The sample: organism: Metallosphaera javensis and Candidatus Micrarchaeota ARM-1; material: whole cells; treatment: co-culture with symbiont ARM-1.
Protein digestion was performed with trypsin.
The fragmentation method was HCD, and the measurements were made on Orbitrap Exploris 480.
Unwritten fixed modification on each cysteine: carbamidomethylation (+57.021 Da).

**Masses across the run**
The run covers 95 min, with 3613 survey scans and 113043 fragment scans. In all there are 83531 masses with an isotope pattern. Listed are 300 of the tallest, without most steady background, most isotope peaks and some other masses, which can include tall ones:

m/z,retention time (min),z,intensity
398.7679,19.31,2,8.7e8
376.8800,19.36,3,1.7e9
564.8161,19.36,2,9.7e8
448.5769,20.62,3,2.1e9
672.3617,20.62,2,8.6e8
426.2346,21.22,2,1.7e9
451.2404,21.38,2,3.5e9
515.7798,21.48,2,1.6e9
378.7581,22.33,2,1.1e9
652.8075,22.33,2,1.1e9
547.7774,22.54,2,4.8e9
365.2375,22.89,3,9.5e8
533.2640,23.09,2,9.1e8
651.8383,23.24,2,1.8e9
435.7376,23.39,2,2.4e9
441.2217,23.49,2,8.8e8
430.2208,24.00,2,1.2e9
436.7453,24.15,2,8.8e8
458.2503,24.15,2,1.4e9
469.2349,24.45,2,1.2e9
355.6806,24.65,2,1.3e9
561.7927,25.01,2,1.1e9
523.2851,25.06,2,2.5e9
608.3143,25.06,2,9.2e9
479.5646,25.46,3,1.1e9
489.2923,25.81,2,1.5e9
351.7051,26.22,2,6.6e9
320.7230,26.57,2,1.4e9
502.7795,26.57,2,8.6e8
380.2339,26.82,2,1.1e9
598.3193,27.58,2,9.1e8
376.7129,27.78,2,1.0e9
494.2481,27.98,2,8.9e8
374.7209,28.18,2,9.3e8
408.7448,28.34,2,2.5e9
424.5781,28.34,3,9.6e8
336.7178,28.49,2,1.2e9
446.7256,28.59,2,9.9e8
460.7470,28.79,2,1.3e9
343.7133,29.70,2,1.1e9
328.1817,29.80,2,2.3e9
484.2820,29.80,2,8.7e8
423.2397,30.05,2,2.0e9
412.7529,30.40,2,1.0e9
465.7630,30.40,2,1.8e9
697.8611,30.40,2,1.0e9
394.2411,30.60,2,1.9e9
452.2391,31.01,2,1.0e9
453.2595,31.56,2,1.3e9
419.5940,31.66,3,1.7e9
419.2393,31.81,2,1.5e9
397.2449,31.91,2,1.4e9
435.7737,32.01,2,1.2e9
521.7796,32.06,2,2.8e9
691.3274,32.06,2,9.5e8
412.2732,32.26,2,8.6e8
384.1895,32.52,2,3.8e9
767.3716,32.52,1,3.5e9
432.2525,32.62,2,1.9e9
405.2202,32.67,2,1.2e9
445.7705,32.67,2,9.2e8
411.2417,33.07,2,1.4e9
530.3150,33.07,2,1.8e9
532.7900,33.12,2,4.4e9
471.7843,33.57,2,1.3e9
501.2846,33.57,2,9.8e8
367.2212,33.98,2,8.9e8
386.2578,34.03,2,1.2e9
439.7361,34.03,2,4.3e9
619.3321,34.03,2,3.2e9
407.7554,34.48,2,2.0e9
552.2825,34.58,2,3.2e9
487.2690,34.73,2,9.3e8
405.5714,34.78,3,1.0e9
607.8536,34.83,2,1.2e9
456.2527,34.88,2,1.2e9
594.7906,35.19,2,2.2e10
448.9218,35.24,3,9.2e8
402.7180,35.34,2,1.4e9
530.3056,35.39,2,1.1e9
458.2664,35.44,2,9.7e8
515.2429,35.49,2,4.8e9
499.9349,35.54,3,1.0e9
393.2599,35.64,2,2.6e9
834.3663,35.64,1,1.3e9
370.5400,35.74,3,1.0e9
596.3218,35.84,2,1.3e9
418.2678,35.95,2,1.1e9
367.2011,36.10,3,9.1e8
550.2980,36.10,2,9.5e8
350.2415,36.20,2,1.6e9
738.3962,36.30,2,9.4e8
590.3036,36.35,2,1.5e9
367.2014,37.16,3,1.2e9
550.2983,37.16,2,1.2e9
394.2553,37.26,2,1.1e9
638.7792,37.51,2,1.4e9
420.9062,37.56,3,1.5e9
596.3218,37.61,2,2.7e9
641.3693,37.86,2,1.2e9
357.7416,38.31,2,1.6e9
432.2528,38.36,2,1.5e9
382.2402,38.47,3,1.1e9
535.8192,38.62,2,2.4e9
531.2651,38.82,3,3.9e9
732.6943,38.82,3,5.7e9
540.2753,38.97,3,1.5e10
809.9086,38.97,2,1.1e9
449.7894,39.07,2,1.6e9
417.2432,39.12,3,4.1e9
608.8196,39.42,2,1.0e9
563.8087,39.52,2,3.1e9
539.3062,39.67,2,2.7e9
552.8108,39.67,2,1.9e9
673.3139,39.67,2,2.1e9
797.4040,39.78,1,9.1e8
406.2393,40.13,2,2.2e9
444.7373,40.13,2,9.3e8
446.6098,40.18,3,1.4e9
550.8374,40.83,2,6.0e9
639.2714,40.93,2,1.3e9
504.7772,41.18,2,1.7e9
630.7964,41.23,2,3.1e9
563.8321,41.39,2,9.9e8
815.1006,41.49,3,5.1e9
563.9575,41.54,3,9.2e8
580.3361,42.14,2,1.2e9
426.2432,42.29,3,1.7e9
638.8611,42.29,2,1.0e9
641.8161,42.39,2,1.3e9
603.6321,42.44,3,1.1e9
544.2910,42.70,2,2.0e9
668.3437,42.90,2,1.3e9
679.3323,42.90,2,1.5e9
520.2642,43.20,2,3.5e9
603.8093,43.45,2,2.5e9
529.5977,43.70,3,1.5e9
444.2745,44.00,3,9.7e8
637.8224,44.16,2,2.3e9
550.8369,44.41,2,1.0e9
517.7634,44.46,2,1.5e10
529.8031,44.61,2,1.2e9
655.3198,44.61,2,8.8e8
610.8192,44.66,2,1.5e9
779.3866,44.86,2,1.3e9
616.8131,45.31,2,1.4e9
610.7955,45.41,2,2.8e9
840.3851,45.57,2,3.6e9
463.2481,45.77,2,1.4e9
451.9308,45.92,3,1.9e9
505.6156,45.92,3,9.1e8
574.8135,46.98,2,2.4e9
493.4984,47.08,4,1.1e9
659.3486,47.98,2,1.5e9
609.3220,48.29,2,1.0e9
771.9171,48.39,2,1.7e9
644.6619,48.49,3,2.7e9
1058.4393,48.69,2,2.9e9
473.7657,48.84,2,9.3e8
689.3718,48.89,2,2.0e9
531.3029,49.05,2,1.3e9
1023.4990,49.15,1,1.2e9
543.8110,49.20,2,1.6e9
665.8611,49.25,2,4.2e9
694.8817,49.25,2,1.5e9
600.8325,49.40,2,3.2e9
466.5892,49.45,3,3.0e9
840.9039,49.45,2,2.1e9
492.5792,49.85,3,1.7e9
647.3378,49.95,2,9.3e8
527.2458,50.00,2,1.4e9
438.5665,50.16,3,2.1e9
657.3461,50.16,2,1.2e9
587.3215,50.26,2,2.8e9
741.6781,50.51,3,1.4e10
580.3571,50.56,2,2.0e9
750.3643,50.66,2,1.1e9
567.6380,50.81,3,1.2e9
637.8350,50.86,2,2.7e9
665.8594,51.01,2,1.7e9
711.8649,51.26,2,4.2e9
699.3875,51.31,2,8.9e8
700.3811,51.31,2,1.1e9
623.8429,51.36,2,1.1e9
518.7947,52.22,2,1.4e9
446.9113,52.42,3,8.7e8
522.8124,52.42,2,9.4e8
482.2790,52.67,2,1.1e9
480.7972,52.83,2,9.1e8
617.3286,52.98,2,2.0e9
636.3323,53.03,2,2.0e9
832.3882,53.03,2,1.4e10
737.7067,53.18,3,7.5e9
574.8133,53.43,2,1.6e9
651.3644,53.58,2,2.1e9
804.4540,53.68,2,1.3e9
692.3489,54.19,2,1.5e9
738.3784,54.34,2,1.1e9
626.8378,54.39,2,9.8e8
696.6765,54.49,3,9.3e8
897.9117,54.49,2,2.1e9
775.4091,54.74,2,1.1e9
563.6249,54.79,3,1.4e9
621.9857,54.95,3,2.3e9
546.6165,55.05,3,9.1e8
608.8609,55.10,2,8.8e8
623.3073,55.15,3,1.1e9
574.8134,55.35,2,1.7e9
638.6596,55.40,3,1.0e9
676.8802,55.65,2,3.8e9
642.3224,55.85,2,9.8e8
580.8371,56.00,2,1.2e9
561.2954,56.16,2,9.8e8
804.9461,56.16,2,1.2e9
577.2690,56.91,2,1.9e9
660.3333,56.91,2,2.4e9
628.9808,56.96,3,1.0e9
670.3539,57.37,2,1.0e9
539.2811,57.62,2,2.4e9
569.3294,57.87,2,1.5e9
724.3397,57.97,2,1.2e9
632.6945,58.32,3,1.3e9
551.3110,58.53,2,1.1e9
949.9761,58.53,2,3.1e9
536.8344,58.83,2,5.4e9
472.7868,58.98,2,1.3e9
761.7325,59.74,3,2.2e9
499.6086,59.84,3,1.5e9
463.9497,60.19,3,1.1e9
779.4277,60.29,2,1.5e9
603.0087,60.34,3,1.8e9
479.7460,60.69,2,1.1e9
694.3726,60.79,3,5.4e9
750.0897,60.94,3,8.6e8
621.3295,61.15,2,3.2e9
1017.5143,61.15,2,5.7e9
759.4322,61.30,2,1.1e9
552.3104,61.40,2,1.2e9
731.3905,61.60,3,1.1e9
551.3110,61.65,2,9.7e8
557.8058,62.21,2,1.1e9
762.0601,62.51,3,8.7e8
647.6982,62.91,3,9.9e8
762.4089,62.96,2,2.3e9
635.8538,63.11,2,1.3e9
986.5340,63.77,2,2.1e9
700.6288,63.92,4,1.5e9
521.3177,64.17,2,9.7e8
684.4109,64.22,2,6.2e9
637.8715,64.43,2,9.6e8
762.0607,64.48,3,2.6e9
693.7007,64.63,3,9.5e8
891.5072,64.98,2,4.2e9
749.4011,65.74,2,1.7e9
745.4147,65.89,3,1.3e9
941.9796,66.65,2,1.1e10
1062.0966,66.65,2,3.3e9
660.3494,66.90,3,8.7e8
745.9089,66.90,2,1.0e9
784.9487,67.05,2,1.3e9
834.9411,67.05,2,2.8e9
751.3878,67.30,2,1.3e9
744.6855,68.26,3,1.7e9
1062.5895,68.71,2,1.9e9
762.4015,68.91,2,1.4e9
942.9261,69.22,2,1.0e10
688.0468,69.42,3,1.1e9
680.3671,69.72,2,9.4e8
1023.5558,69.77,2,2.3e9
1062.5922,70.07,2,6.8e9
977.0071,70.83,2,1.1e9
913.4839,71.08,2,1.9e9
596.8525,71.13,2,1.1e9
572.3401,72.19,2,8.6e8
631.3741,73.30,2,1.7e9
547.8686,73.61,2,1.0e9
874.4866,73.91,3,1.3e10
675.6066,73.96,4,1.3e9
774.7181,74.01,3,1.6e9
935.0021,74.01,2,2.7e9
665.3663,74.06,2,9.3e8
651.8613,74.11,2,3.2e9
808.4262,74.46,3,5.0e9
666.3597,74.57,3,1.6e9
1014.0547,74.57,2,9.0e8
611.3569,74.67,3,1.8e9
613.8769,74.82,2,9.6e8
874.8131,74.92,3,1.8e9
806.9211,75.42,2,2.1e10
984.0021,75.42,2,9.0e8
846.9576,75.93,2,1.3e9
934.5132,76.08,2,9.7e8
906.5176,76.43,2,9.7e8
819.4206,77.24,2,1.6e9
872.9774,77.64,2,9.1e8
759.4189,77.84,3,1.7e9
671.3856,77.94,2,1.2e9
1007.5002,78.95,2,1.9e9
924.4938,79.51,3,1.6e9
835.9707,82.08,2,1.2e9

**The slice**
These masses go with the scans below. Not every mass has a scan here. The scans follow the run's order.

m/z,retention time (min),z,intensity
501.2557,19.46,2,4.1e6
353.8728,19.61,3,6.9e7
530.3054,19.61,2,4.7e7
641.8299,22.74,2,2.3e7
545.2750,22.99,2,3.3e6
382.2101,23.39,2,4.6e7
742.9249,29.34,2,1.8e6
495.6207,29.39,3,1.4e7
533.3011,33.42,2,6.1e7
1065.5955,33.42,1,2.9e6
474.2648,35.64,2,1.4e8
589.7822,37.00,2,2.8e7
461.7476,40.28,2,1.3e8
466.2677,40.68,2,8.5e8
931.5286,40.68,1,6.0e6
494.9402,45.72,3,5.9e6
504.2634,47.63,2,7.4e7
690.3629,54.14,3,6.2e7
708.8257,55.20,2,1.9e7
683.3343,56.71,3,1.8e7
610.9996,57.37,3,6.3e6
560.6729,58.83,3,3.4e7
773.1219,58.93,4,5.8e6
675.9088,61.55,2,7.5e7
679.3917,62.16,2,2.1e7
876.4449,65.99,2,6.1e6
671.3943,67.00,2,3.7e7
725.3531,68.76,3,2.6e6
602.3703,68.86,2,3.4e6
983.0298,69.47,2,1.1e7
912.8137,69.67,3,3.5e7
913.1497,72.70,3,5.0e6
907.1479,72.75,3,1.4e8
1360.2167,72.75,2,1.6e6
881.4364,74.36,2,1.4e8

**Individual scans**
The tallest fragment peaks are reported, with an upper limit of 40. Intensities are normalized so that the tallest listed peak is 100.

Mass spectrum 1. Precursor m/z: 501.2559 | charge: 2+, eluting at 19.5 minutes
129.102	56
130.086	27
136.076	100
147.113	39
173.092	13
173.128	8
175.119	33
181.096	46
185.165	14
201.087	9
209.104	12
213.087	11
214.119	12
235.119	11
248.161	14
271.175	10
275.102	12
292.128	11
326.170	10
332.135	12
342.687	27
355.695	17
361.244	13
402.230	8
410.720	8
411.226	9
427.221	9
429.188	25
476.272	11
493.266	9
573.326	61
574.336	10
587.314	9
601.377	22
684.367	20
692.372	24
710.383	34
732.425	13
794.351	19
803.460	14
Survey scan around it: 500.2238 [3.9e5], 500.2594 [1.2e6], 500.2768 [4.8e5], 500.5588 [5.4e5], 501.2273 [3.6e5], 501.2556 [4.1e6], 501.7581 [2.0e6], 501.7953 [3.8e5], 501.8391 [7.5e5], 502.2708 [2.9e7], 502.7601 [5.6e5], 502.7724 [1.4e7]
Identified fragments:
129.102,y1-H2O
130.086,y1-NH3
136.076,imm(Y)
147.113,y1
213.087,int(PD)
235.119,int(HP)
248.161,y2
275.102,b2-NH3
292.128,b2
326.170,int(PDL)
355.695,y6^2
361.244,y3
410.720,y7-H2O^2
411.226,y7-H2O^2 iso1
427.221,int(PDLT)
429.188,b3
476.272,y4
573.326,y5
692.372,y6-H2O
710.383,y6
Proposed peptide: YQHPDLTK
Confidence in the match: near certain

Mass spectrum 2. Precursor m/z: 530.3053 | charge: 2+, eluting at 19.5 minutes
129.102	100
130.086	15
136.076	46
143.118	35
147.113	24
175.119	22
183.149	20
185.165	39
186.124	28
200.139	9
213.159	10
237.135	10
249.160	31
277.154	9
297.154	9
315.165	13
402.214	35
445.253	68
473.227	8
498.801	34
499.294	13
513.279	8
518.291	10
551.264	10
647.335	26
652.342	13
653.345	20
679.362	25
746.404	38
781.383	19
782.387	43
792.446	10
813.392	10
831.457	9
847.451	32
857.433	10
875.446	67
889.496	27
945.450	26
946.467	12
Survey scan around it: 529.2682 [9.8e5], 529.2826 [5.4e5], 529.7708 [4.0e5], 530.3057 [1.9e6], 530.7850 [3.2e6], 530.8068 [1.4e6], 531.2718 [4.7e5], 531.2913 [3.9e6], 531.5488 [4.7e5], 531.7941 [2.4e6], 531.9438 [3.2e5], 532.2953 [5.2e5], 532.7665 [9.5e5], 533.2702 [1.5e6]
Identified fragments:
129.102,y1-H2O
130.086,y1-NH3
143.118,a2
147.113,y1
445.253,y8^2
551.264,y5
679.362,y6
792.446,y7
889.496,y8
Proposed peptide: GIPIKTESSK
Confidence in the match: very likely

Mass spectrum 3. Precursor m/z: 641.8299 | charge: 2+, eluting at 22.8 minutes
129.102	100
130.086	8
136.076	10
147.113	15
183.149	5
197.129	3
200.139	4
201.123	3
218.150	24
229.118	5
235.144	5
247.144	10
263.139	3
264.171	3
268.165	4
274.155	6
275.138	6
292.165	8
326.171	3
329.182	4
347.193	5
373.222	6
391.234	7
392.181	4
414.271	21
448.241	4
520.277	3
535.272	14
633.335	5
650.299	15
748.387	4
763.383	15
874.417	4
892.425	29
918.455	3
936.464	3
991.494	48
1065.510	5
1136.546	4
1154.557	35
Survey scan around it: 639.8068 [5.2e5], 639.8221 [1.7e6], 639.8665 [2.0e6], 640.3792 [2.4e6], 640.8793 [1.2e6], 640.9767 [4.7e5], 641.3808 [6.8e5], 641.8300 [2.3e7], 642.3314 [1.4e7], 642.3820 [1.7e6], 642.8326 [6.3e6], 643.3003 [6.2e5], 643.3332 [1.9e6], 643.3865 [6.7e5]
Identified fragments:
129.102,y1-H2O
130.086,y1-NH3
136.076,imm(Y)
147.113,y1
200.139,y2-H2O
201.123,y2-NH3
218.150,y2
229.118,int(VE)
235.144,int(YV-CO)
263.139,int(YV)
264.171,a2
274.155,b2-H2O
275.138,b2-NH3
292.165,b2
329.182,y3-H2O
347.193,y3
373.222,b3-H2O
391.234,b3
392.181,int(YVE)
448.241,y4
520.277,b4
535.272,y5
650.299,y6
748.387,b6
763.383,y7
874.417,y8-H2O
892.425,y8
918.455,b8-H2O
936.464,b8
991.494,y9
1065.510,b9
1136.546,b10
1154.557,y10
Proposed peptide: KYVEIDSTEAK
Confidence in the match: near certain

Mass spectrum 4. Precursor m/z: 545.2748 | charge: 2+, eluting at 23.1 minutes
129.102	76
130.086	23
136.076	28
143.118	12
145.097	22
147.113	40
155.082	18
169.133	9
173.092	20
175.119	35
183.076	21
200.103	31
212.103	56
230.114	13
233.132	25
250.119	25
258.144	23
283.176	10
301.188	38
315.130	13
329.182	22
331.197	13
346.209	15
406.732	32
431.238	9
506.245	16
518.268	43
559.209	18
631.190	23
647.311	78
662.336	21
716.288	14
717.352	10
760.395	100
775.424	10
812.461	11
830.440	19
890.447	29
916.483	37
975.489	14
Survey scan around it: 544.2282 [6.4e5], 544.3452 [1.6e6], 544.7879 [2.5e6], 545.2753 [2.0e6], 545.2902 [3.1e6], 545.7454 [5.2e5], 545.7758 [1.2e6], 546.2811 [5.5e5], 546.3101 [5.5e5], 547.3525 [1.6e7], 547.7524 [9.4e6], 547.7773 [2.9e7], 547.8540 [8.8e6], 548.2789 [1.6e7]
Identified fragments:
129.102,y1-H2O
130.086,y1-NH3
147.113,y1
183.076,b2-NH3
200.103,b2
258.144,y2-H2O
315.130,b3
506.245,y4
662.336,y6
775.424,y7
890.447,y8
Proposed peptide: AQDLGVTEEK
Confidence in the match: near certain

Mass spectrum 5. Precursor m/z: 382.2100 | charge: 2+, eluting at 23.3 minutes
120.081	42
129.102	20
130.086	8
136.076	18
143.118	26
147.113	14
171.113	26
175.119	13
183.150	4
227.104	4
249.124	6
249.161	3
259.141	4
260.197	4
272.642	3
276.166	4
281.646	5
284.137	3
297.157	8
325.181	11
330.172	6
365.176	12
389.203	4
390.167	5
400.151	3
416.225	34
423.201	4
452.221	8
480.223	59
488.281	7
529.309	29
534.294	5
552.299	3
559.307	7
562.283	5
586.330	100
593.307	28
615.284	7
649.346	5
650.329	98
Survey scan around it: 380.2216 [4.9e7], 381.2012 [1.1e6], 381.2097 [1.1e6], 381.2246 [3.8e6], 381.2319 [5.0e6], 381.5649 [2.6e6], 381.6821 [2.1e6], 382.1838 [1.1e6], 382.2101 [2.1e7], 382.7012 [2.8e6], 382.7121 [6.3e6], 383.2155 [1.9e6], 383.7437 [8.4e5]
Identified fragments:
143.118,a2
171.113,b2
259.141,y2-NH3
276.166,y2
297.157,y5^2
416.225,y4-CH4SO
423.201,y3
480.223,y4
529.309,y5-CH4SO
586.330,y6-CH4SO
593.307,y5
650.329,y6
Proposed peptide: LGLGM(ox)SR(me)
Confidence in the match: likely

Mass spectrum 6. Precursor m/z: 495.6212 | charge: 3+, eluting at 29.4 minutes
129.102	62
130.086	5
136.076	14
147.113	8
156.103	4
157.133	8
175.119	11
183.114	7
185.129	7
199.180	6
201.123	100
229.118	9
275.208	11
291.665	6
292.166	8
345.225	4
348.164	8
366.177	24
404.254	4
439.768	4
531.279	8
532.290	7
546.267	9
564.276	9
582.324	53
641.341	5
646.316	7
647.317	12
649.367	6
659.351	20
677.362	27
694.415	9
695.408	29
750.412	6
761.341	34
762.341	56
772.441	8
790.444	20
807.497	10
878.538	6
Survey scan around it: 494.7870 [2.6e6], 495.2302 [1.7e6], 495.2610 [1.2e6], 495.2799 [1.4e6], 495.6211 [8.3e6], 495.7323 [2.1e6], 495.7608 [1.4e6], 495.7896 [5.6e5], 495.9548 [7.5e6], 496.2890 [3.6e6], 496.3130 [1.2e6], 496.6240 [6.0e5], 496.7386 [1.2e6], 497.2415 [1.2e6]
Identified fragments:
129.102,y1-H2O
130.086,y1-NH3
136.076,imm(Y)
147.113,y1
201.123,a2
229.118,b2
275.208,y2
291.665,y5^2
292.166,int(YK)
348.164,b3-H2O
366.177,b3
546.267,b5-H2O
564.276,b5
582.324,y5
649.367,a6
659.351,b6-H2O
677.362,b6
695.408,y6
772.441,b7-H2O
790.444,b7
Proposed peptide: EVHPTIIISGYKK
Confidence in the match: near certain

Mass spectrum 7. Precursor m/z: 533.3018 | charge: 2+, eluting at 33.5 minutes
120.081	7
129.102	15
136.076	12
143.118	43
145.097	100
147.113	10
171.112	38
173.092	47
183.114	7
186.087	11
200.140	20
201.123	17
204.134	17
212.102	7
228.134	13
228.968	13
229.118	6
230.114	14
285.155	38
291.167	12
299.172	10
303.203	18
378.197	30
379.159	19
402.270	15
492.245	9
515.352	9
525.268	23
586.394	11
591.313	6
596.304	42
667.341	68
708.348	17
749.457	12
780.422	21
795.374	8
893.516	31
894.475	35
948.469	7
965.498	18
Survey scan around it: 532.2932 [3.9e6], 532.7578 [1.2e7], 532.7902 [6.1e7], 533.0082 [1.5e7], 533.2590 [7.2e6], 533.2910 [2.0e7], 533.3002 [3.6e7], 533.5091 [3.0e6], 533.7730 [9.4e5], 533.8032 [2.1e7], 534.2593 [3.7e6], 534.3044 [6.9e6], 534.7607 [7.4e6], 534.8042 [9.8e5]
Identified fragments:
129.102,y1-H2O
136.076,imm(Y)
145.097,a2
147.113,y1
173.092,b2
204.134,y2
212.102,b3-H2O
230.114,b3
303.203,y3
379.159,int(AGSY)
402.270,y4
515.352,y5
586.394,y6
749.457,y7
893.516,y9
Proposed peptide: TAGSYAIVVGK
Confidence in the match: near certain

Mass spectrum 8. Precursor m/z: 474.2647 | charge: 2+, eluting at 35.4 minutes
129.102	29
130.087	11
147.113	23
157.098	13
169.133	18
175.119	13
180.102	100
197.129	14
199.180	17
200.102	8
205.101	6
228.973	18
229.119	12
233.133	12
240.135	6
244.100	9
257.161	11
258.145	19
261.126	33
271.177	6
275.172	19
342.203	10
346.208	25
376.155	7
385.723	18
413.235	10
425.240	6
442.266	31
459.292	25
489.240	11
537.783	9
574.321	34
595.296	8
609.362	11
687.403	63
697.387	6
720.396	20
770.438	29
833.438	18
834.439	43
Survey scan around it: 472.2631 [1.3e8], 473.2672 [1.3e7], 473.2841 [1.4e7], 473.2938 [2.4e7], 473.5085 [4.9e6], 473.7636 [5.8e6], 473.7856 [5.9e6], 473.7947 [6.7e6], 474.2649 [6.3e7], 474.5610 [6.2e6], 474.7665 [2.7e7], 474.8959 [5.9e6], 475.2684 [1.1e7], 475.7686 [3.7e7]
Identified fragments:
129.102,y1-H2O
130.087,y1-NH3
147.113,y1
197.129,b2-CH4SO
200.102,int(AQ)
229.119,int(ID)
233.133,a2
257.161,y2-H2O
258.145,y2-NH3
261.126,b2
275.172,y2
342.203,int(IDL)
346.208,y3
376.155,int(M(ox)ID)
425.240,b4-CH4SO
442.266,y4-NH3
459.292,y4
489.240,b4
574.321,y5
609.362,b6-CH4SO
687.403,y6
770.438,y7-CH4SO
834.439,y7
Proposed peptide: IM(ox)IDLAQK
Confidence in the match: near certain

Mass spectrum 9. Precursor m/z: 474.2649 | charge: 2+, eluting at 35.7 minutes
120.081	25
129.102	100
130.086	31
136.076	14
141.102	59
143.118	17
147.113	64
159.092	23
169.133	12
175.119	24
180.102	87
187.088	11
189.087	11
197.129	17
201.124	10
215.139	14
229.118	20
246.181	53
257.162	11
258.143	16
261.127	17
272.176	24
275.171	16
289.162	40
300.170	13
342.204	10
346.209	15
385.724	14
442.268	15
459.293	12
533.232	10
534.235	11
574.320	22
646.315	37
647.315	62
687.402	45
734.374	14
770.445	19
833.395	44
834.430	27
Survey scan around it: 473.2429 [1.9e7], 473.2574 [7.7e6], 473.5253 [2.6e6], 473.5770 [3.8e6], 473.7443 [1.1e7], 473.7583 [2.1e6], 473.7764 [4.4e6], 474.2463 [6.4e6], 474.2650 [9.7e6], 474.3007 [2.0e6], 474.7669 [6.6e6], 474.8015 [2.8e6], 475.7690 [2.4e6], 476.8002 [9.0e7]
The same precursor as scan 8 and at about the same time. Shared peaks include scan 8's b2, y1, y2, y3, y4, y5 and y6.
Identified fragments:
129.102,y1-H2O
130.086,y1-NH3
147.113,y1
197.129,b2-CH4SO
257.162,y2-H2O
258.143,y2-NH3
261.127,b2
275.171,y2
342.204,int(IDL)
346.209,y3
442.268,y4-NH3
459.293,y4
574.320,y5
687.402,y6
770.445,y7-CH4SO
Proposed peptide: IM(ox)IDLAQK
Confidence in the match: near certain

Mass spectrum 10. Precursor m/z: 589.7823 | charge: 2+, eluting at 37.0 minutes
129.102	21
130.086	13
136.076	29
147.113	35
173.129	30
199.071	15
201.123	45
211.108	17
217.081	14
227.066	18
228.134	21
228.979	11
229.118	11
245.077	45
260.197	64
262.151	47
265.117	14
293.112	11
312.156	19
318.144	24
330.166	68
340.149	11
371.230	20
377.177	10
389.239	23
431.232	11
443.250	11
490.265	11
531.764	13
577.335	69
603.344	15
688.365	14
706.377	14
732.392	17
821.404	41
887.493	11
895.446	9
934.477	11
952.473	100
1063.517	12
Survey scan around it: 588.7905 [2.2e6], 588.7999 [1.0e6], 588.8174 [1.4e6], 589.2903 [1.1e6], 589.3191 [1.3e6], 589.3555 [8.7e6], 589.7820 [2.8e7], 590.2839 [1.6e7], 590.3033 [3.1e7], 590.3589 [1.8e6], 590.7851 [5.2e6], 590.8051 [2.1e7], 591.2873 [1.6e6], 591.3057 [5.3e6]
Identified fragments:
129.102,y1-H2O
130.086,y1-NH3
136.076,imm(Y)
147.113,y1
201.123,int(DI-CO)
217.081,a2
227.066,b2-H2O
229.118,int(DI)
245.077,b2
260.197,y2
318.144,int(PGY)
330.166,a3
340.149,b3-H2O
431.232,int(PGYL)
577.335,y5
688.365,y6-H2O
706.377,y6
821.404,y7
Proposed peptide: EDIDEPGYLK
Confidence in the match: near certain

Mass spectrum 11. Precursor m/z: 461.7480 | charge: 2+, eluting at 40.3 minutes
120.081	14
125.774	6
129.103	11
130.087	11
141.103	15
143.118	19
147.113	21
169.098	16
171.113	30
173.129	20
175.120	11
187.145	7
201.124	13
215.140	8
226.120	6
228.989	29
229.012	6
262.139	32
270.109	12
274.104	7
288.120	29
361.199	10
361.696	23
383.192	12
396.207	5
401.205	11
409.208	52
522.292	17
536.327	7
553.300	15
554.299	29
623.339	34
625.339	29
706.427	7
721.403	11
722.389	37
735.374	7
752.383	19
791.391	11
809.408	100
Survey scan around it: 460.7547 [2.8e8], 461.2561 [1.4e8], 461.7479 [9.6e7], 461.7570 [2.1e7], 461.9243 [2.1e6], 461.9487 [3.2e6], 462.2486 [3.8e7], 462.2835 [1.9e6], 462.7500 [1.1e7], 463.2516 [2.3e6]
Identified fragments:
120.081,imm(F)
129.103,y1-H2O
130.087,y1-NH3
143.118,a2
147.113,y1
171.113,b2
187.145,int(TL-CO)
215.140,int(TL)
262.139,y2
270.109,int(GET-H2O)
288.120,int(GET)
383.192,b4-H2O
396.207,y7-H2O^2
401.205,b4
409.208,y3
522.292,y4
623.339,y5
752.383,y6
791.391,y7-H2O
809.408,y7
Proposed peptide: LGETLFDK
Confidence in the match: near certain

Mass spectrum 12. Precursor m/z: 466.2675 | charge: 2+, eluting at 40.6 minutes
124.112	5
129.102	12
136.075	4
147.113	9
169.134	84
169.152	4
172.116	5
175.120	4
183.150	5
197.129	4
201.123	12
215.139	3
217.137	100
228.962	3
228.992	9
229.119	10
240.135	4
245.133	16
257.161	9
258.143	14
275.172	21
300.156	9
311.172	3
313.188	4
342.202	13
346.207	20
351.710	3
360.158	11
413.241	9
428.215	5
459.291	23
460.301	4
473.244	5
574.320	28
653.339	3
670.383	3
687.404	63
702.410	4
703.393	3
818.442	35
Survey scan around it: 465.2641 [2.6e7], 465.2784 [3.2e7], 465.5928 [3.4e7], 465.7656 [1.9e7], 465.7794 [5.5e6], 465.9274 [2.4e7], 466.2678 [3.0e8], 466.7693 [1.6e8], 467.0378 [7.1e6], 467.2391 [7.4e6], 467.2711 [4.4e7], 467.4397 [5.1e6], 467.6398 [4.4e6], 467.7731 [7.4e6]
Against scan 8, the neutral mass is about 15.99 Da lighter. Shared peaks include that scan's y1, y2, y3, y4, y5 and y6. Shifted by that mass: scan 8's b2 to 245.133, b4 to 473.244, y7 to 818.442.
Identified fragments:
129.102,y1-H2O
147.113,y1
201.123,int(ID-CO)
217.137,a2
229.119,int(ID)
245.133,b2
257.161,y2-H2O
258.143,y2-NH3
275.172,y2
300.156,int(DLA)
313.188,int(LAQ)
342.202,int(IDL)
346.207,y3
360.158,int(MID)
413.241,int(IDLA)
428.215,int(DLAQ)
459.291,y4
473.244,b4
574.320,y5
670.383,y6-NH3
687.404,y6
818.442,y7
Proposed peptide: IMIDLAQK
Confidence in the match: near certain

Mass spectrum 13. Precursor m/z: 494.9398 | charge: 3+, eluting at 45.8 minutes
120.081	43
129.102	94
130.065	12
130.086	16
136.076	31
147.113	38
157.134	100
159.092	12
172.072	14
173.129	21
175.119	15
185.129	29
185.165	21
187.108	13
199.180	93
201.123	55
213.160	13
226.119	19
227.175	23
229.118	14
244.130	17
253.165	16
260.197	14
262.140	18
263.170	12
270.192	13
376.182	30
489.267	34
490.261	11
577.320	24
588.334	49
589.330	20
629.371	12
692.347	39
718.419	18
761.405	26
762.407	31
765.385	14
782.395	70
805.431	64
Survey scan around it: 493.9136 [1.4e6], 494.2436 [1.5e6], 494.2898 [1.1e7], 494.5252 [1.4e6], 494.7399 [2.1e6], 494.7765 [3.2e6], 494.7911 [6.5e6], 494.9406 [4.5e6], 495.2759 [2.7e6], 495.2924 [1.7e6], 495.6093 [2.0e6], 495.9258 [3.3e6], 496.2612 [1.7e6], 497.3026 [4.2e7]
Identified fragments: no assignments
Proposed peptide: not identified

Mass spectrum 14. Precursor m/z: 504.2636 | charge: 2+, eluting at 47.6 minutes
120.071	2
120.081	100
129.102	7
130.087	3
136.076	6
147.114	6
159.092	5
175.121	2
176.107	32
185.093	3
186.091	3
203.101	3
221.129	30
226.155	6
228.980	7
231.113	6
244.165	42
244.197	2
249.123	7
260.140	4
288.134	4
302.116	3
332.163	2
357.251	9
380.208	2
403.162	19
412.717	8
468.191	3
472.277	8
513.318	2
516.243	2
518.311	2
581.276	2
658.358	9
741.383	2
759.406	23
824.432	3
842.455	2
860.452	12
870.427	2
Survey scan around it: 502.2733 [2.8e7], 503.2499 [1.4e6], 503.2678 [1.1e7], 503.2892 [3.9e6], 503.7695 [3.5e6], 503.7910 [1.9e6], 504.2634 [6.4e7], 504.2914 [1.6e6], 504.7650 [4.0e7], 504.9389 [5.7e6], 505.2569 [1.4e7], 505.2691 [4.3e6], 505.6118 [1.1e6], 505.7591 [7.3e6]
Identified fragments:
120.081,imm(F)
129.102,y1-H2O
130.087,y1-NH3
147.114,y1
159.092,imm(W)
185.093,int(TT-H2O)
203.101,int(TT)
221.129,a2
226.155,y2-H2O
231.113,b2-H2O
244.165,y2
249.123,b2
260.140,int(TW-CO)
288.134,int(TW)
302.116,int(WD)
332.163,b3-H2O
357.251,y3
380.208,y6^2
403.162,int(TWD)
472.277,y4
516.243,int(TWDL)
658.358,y5
759.406,y6
860.452,y7
Proposed peptide: FTTWDLPK
Confidence in the match: near certain

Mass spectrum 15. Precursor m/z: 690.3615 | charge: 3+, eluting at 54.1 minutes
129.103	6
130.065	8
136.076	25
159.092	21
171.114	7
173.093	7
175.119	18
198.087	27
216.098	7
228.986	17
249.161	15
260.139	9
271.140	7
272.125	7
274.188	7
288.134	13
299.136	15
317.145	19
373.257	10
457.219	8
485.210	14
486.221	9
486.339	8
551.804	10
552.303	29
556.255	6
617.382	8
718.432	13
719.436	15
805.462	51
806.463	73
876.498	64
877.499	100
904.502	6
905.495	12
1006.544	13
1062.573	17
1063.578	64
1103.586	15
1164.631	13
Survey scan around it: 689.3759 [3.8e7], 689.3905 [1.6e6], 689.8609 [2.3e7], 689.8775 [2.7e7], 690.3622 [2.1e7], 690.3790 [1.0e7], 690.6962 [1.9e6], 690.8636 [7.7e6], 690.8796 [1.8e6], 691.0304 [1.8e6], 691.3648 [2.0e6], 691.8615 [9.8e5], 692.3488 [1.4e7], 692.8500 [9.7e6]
Identified fragments: no assignments
Proposed peptide: no reliable match

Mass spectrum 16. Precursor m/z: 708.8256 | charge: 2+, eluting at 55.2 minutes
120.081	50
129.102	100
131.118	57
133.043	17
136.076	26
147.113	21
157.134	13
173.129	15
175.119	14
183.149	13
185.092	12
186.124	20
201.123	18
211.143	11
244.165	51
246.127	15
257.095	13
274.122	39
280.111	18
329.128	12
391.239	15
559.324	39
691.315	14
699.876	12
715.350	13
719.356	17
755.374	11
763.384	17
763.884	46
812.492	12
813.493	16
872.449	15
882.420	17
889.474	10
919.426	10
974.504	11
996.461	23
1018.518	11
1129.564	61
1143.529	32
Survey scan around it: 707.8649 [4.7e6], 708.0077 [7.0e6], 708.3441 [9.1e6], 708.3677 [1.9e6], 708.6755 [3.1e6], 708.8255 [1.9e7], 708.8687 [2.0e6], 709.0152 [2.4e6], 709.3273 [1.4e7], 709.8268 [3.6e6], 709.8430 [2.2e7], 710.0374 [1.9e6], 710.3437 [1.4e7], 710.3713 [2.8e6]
Identified fragments:
120.081,imm(F)
129.102,y1-H2O
133.043,imm(C(cam))
136.076,imm(Y)
147.113,y1
244.165,y2
246.127,a2
274.122,b2
329.128,int(CPA)
391.239,y3
559.324,y5
719.356,y6
882.420,y7
996.461,y8
1143.529,y9
Proposed peptide: LCFNYCPAFPK
Confidence in the match: near certain

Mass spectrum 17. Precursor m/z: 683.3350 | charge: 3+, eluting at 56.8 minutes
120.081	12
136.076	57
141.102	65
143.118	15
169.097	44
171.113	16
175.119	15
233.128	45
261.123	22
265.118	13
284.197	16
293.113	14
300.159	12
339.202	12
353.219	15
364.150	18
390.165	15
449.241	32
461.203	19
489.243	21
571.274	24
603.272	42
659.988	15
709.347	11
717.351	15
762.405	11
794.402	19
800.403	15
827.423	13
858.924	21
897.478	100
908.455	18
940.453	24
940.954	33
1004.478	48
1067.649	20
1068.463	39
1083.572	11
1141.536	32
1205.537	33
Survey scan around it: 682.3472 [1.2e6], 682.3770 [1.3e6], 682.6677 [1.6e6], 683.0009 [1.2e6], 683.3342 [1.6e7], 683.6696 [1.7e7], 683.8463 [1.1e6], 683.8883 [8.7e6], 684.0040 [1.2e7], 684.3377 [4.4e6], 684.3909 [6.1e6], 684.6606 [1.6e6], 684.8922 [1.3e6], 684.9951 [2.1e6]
Identified fragments:
120.081,imm(F)
136.076,imm(Y)
141.102,a2
143.118,int(AV-CO)
169.097,b2
171.113,int(AV)
175.119,y1
233.128,int(PY-CO)
261.123,int(PY)
265.118,int(YE-CO)
284.197,int(AVL)
293.113,int(YE)
364.150,int(YEA)
390.165,int(PYE)
461.203,b4
489.243,y4
571.274,y10-CH4SO^2
603.272,y10^2
709.347,y12^2
717.351,y6
762.405,y14-CH4SO^2
794.402,y14^2
858.924,y15^2
908.455,y16-CH4SO^2
940.453,y16^2
940.954,y16^2 iso1
1004.478,y9-CH4SO
1141.536,y10-CH4SO
1205.537,y10
Proposed peptide: APYEAVLVHGFM(ox)LDEQGR
Confidence in the match: near certain

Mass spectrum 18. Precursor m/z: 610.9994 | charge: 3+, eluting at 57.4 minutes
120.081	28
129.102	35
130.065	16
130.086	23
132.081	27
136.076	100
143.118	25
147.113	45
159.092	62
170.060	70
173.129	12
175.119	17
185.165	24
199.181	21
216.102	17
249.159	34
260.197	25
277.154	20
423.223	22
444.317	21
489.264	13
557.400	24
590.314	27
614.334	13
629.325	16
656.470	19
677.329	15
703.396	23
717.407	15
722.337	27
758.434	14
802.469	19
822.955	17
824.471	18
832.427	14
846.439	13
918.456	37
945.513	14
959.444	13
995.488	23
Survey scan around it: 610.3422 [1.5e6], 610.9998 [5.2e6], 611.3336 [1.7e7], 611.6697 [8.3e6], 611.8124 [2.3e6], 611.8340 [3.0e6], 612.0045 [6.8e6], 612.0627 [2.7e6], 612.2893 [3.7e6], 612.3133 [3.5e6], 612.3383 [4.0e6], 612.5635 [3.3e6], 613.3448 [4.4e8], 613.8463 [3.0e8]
Identified fragments:
129.102,y1-H2O
130.086,y1-NH3
147.113,y1
159.092,imm(W)
260.197,y2
444.317,y4
557.400,y5
614.334,b5
656.470,y6
758.434,y14^2
822.955,y15^2
959.444,b8
Proposed peptide: WEGK(me)VTEDSEVLALIK
Confidence in the match: likely
Alternatives: WEGKVTED(me)SEVLALIK [long shot]; WEGKVTE(me)DSEVLALIK [long shot]

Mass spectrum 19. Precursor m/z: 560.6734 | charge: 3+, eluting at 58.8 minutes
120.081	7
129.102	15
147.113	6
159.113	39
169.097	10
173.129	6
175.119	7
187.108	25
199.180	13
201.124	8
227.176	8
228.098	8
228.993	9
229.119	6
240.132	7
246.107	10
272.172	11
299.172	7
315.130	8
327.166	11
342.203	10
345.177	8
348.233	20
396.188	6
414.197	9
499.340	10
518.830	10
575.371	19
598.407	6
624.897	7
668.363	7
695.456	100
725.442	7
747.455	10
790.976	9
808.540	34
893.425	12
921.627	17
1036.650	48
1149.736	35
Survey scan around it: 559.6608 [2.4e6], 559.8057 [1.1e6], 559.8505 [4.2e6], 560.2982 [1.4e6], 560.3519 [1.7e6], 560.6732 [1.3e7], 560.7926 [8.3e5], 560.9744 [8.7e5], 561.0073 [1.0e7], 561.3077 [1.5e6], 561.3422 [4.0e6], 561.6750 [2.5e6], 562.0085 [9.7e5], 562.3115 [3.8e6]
Identified fragments:
159.113,a2
169.097,b2-H2O
173.129,int(TV-CO)
175.119,y1
187.108,b2
199.180,int(IL-CO)
201.124,int(TV)
227.176,int(IL)
228.098,int(SGT-H2O)
229.119,int(ID)
246.107,int(SGT)
272.172,y2
342.203,int(IDI)
345.177,int(SGTV)
348.233,y6^2
414.197,b5-H2O
499.340,y4
518.830,y9^2
575.371,y10^2
598.407,y5
695.456,y6
747.455,y14^2
790.976,y15^2
808.540,y7
921.627,y8
1036.650,y9
1149.736,y10
Proposed peptide: VSSGTVIDILPVKVPR
Confidence in the match: near certain

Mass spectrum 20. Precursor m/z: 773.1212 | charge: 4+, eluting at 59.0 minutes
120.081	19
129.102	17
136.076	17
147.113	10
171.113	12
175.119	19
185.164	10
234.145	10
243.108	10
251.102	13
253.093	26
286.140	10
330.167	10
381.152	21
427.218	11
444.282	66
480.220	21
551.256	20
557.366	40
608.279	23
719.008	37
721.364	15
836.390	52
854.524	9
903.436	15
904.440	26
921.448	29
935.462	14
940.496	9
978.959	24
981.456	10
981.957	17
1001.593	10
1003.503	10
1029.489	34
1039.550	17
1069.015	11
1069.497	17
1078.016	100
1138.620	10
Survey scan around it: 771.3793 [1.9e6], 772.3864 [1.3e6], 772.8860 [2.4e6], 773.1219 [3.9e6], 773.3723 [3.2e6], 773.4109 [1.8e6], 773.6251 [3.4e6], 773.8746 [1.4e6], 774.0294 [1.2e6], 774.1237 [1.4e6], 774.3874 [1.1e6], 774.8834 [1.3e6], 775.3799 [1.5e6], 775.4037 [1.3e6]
Identified fragments:
120.081,imm(F)
171.113,int(VA)
175.119,y1
253.093,b2
286.140,int(GID)
381.152,b3
480.220,b4
551.256,b5
608.279,b6
719.008,y18^3
721.364,b7
836.390,b8
921.448,y15^2
935.462,b9
978.959,y16^2
1029.489,y17^2
1069.497,y18-NH3^2
1078.016,y18^2
Proposed peptide: DHQVAGIDVPTDGEVKRDEMVEFFAER
Confidence in the match: very likely

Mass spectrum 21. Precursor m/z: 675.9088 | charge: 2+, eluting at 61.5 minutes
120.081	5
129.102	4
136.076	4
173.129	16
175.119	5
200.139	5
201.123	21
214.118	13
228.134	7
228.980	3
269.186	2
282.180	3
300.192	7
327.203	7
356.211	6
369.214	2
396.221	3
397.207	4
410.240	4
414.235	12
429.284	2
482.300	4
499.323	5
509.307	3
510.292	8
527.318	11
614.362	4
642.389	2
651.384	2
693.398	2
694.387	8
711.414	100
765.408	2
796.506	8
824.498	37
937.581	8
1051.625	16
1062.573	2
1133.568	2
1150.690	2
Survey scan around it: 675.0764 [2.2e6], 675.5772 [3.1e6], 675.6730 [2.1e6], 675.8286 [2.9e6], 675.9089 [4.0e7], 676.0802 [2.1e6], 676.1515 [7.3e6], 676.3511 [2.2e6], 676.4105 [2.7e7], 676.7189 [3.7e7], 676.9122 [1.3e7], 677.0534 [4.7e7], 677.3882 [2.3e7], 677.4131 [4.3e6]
Identified fragments:
173.129,a2
175.119,y1
200.139,int(NI-CO)
201.123,b2
214.118,int(VN)
228.134,int(NI)
282.180,b3-H2O
300.192,b3
327.203,int(LVN)
356.211,y7^2
396.221,b4-H2O
397.207,b4-NH3
414.235,b4
499.323,a5
509.307,b5-H2O
510.292,b5-NH3
527.318,b5
614.362,y6
693.398,y7-H2O
694.387,y7-NH3
711.414,y7
824.498,y8
937.581,y9
1051.625,y10
1150.690,y11
Proposed peptide: SLVNIIPPASALR
Confidence in the match: near certain

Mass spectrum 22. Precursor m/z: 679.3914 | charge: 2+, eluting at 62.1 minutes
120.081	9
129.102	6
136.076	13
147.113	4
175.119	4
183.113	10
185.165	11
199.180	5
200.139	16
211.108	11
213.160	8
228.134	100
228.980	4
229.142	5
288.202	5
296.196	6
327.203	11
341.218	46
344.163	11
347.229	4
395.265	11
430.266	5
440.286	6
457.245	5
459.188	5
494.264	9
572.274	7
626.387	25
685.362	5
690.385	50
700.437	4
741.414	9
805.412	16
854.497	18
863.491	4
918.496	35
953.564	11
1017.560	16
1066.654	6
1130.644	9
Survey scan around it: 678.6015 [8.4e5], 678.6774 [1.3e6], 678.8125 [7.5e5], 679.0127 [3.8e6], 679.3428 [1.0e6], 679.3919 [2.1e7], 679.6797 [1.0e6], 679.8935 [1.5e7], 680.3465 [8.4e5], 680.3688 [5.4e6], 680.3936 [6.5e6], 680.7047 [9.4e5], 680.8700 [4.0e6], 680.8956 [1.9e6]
Identified fragments:
129.102,y1-H2O
147.113,y1
185.165,int(LV-CO)
200.139,a2
211.108,b2-NH3
213.160,int(LV)
228.134,b2
327.203,int(NLV)
341.218,b3
344.163,int(PVM(ox))
347.229,y3
430.266,y4-CH4SO
440.286,b4
457.245,int(PVM(ox)I)
459.188,int(DPVM(ox))
494.264,y4
626.387,y6-CH4SO
690.385,y6
741.414,y7-CH4SO
805.412,y7
854.497,y8-CH4SO
918.496,y8
953.564,y9-CH4SO
1017.560,y9
1066.654,y10-CH4SO
1130.644,y10
Proposed peptide: INLVLDPVM(ox)ISK
Confidence in the match: near certain

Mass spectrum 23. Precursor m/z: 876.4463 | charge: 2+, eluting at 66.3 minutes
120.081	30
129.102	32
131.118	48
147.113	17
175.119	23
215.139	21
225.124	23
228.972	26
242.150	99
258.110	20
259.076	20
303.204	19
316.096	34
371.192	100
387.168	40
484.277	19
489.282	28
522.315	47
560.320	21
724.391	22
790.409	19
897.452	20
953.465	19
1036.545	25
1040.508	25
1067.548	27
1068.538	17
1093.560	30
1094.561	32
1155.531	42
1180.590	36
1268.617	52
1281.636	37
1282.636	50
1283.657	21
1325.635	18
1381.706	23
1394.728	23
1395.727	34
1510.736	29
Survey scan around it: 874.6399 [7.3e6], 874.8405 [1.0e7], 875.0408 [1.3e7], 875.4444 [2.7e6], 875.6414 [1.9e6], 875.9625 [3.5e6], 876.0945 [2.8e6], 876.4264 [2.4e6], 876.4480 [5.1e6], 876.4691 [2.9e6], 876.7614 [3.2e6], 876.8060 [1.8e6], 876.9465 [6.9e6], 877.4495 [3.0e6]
Identified fragments:
129.102,y1-H2O
147.113,y1
225.124,b2-NH3
242.150,b2
258.110,int(QE)
303.204,y3
371.192,b3
387.168,int(EAW)
484.277,b4
489.282,y4
560.320,y5
790.409,y7
953.465,y8
1040.508,y9
1155.531,y10
1268.617,y11
1381.706,y12
1510.736,y13
Proposed peptide: LQEILDSYTEAWGVK
Confidence in the match: near certain

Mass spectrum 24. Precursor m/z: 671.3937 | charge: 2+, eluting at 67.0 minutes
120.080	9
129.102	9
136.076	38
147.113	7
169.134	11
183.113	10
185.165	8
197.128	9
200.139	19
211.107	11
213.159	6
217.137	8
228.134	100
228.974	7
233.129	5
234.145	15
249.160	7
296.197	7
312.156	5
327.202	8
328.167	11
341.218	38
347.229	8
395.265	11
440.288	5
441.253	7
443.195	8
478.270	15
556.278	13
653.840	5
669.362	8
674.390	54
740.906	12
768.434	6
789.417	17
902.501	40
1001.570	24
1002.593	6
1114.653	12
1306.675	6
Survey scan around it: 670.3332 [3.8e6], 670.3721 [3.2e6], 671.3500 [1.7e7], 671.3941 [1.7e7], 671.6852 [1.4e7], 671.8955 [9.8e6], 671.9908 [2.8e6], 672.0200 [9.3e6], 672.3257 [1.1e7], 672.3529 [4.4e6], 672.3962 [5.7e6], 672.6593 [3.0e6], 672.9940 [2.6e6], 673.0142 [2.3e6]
Relative to scan 22, this peptide measures about 16.00 Da lighter. Recurring here: that scan's b2, b3, b4, y1 and y3. Shifted by that mass: scan 22's y4 to 478.270, y6 to 674.390, y7 to 789.417, y8 to 902.501, y9 to 1001.570.
Identified fragments:
129.102,y1-H2O
147.113,y1
169.134,int(PV-CO)
185.165,int(LV-CO)
197.128,int(PV)
200.139,a2
211.107,b2-NH3
213.159,int(LV)
228.134,b2
234.145,y2
312.156,int(DPV)
327.202,int(NLV)
328.167,int(PVM)
341.218,b3
347.229,y3
440.288,b4
441.253,int(PVMI)
443.195,int(DPVM)
478.270,y4
674.390,y6
789.417,y7
902.501,y8
1001.570,y9
1114.653,y10
Proposed peptide: INLVLDPVMISK
Confidence in the match: near certain

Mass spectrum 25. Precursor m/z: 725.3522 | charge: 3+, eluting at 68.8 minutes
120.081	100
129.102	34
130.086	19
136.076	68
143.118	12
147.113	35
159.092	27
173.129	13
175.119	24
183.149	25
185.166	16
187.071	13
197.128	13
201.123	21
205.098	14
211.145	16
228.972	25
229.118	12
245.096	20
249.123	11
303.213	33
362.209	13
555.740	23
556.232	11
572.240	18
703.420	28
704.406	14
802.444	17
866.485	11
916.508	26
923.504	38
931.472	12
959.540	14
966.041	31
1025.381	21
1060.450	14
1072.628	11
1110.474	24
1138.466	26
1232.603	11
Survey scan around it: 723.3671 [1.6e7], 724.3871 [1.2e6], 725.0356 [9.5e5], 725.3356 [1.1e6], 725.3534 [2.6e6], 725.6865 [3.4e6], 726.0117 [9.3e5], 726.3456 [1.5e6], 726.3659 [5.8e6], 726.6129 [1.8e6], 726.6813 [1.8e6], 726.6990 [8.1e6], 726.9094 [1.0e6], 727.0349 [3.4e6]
Identified fragments:
120.081,imm(F)
129.102,y1-H2O
130.086,y1-NH3
136.076,imm(Y)
147.113,y1
205.098,b2
703.420,y7
866.485,y8
923.504,y9
1025.381,b8
1110.474,a9
1138.466,b9
Proposed peptide: FGEMERDCLIGYGAAMLIK
Confidence in the match: very likely

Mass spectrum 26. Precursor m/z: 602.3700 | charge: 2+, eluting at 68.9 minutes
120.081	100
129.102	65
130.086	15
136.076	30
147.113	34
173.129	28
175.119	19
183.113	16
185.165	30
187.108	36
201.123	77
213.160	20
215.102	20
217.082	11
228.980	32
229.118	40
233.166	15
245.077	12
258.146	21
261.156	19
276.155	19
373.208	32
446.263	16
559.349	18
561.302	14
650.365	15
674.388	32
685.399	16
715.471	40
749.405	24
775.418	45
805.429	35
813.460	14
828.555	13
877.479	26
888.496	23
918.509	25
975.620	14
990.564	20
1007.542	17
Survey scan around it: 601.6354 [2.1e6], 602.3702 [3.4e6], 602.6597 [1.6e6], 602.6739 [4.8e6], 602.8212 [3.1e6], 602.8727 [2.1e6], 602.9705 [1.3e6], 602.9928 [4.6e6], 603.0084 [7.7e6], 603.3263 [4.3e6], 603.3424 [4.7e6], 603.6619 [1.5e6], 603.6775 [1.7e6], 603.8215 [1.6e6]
Identified fragments:
120.081,imm(F)
129.102,y1-H2O
130.086,y1-NH3
147.113,y1
201.123,a2
229.118,b2
258.146,int(SVA)
715.471,y7
828.555,y8
975.620,y9
Proposed peptide: EVFLSVAVLVK
Confidence in the match: very likely

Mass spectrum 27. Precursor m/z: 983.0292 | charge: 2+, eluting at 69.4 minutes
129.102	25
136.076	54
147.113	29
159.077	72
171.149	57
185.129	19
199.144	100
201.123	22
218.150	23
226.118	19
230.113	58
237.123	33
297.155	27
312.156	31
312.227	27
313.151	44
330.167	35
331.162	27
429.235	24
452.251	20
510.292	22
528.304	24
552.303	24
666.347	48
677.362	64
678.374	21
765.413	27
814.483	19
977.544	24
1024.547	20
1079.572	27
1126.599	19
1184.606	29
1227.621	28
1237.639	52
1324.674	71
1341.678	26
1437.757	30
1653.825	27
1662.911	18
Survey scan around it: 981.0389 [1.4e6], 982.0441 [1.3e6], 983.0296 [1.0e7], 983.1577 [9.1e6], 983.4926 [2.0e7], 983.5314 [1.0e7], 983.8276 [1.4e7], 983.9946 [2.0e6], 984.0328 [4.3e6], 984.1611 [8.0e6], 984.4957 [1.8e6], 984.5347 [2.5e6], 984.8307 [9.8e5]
Identified fragments:
129.102,y1-H2O
136.076,imm(Y)
147.113,y1
159.077,int(GT)
171.149,a2
199.144,b2
201.123,int(IS)
312.156,int(ISE-H2O)
312.227,b3
330.167,int(ISE)
429.235,int(VISE)
510.292,b5-H2O
528.304,b5
552.303,y4
666.347,y5
765.413,y6
1079.572,y9
1237.639,y11
1324.674,y12
1437.757,y13
1653.825,y15
Proposed peptide: VVISELSGTSNLVNYLEK
Confidence in the match: near certain

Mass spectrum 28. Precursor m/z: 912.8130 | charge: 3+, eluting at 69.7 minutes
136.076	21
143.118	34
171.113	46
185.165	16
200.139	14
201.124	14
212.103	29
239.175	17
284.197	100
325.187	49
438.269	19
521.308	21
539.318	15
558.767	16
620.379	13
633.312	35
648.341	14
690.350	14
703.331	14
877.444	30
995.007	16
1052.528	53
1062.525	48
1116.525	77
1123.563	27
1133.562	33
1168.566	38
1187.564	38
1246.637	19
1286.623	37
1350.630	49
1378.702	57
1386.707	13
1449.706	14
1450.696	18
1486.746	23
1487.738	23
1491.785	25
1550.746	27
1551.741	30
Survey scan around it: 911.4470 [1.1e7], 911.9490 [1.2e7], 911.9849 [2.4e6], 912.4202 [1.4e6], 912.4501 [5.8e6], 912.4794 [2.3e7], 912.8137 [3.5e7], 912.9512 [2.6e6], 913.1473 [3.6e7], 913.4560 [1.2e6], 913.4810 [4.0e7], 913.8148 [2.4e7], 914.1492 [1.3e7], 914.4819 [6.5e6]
Identified fragments:
136.076,imm(Y)
143.118,a2
171.113,b2
284.197,b3
325.187,int(PNL)
438.269,int(PNLL)
539.318,int(PNLLT)
558.767,y9^2
703.331,y5
1052.528,y9-CH4SO
1116.525,y9
1123.563,y10-CH4SO
1168.566,y20-NH3^2
1187.564,y10
1286.623,y11-CH4SO
1350.630,y11
1449.706,y12
1486.746,y13-CH4SO
1487.738,y13-CH4SO iso1
1550.746,y13
1551.741,y13 iso1
Proposed peptide: GLLVTYTPNLLTVYAPTQSPHFM(ox)R isolated at M+1
Confidence in the match: likely

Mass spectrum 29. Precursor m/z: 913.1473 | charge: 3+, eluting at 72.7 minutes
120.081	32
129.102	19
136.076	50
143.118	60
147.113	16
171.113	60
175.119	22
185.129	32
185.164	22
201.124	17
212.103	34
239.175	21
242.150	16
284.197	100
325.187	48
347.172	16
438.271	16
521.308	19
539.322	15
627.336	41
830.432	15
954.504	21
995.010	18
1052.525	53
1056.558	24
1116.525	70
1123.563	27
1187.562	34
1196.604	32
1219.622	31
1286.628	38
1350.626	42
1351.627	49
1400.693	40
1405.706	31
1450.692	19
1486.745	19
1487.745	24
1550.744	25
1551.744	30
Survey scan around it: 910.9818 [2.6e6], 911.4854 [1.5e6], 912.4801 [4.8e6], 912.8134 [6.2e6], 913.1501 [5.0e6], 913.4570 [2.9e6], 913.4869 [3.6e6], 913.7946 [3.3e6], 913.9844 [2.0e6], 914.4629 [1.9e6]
Identified fragments:
120.081,imm(F)
136.076,imm(Y)
143.118,a2
171.113,b2
175.119,y1
284.197,b3
325.187,int(PNL)
438.271,int(PNLL)
539.322,int(PNLLT)
1052.525,y9-CH4SO
1116.525,y9
1123.563,y10-CH4SO
1187.562,y10
1286.628,y11-CH4SO
1350.626,y11
1351.627,y11 iso1
1486.745,y13-CH4SO
1487.745,y13-CH4SO iso1
1550.744,y13
1551.744,y13 iso1
Proposed peptide: GLLVTYTPNLLTVYAPTQSPHFM(ox)R isolated at M+2
Confidence in the match: likely
Alternatives: GLLVTYTPNLLTVYAPTQSPH(ox)FMR isolated at M+2 [long shot]

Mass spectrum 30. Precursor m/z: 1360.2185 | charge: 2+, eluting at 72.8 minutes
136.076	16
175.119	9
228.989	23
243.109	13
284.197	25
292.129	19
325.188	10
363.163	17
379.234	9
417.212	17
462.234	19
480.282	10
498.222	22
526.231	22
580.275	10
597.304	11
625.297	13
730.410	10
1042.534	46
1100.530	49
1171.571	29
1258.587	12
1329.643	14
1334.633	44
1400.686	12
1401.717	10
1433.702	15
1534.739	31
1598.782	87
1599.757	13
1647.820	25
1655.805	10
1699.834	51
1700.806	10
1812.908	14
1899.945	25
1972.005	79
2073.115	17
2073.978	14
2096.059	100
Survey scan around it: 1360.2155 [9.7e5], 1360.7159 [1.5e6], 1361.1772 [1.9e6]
Identified fragments:
136.076,imm(Y)
175.119,y1
284.197,b3
325.188,int(PNL)
730.410,b7-H2O
1100.530,y9
1171.571,y10
1334.633,y11
1433.702,y12
1534.739,y13
1647.820,y14
1972.005,y17
Proposed peptide: GLLVTYTPNLLTVYAPTQSPHFMR
Confidence in the match: very likely

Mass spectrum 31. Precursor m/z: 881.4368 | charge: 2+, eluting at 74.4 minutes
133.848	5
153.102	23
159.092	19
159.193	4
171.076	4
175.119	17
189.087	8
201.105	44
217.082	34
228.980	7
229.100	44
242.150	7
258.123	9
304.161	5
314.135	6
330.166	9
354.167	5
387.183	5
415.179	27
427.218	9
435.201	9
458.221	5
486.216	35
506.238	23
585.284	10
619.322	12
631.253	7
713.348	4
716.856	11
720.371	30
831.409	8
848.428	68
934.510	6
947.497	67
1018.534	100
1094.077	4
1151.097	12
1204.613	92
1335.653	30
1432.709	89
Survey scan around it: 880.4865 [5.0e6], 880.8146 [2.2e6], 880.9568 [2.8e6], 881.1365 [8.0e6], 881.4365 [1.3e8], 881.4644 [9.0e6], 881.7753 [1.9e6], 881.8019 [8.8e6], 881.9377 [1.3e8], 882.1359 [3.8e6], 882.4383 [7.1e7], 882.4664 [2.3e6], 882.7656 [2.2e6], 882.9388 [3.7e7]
Identified fragments: no assignments
Proposed peptide: unknown

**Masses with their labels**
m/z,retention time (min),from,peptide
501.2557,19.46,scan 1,YQHPDLTK
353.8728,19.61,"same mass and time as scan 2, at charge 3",GIPIKTESSK
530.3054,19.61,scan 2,GIPIKTESSK
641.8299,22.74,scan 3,KYVEIDSTEAK
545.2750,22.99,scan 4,AQDLGVTEEK
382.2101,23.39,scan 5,LGLGM(ox)SR(me) (uncertain)
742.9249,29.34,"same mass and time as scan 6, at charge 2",EVHPTIIISGYKK
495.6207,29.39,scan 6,EVHPTIIISGYKK
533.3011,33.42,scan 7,TAGSYAIVVGK
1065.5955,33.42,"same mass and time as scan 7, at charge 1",TAGSYAIVVGK
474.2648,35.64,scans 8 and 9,IM(ox)IDLAQK
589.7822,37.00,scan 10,EDIDEPGYLK
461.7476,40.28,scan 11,LGETLFDK
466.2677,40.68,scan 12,IMIDLAQK
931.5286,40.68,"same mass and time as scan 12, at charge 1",IMIDLAQK
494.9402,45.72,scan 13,unlabelled
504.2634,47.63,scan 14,FTTWDLPK
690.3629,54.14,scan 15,unlabelled
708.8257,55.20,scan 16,LCFNYCPAFPK
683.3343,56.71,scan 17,APYEAVLVHGFM(ox)LDEQGR
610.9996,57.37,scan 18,WEGK(me)VTEDSEVLALIK (site uncertain)
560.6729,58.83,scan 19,VSSGTVIDILPVKVPR
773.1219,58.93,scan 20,DHQVAGIDVPTDGEVKRDEMVEFFAER
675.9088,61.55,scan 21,SLVNIIPPASALR
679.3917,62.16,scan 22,INLVLDPVM(ox)ISK
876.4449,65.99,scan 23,LQEILDSYTEAWGVK
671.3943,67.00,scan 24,INLVLDPVMISK
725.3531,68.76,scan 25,FGEMERDCLIGYGAAMLIK
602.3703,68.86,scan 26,EVFLSVAVLVK
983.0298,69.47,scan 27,VVISELSGTSNLVNYLEK
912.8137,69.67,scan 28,GLLVTYTPNLLTVYAPTQSPHFM(ox)R isolated at M+1 (uncertain)
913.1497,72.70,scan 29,GLLVTYTPNLLTVYAPTQSPHFM(ox)R isolated at M+2 (uncertain)
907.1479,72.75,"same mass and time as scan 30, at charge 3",GLLVTYTPNLLTVYAPTQSPHFMR
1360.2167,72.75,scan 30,GLLVTYTPNLLTVYAPTQSPHFMR
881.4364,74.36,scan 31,unlabelled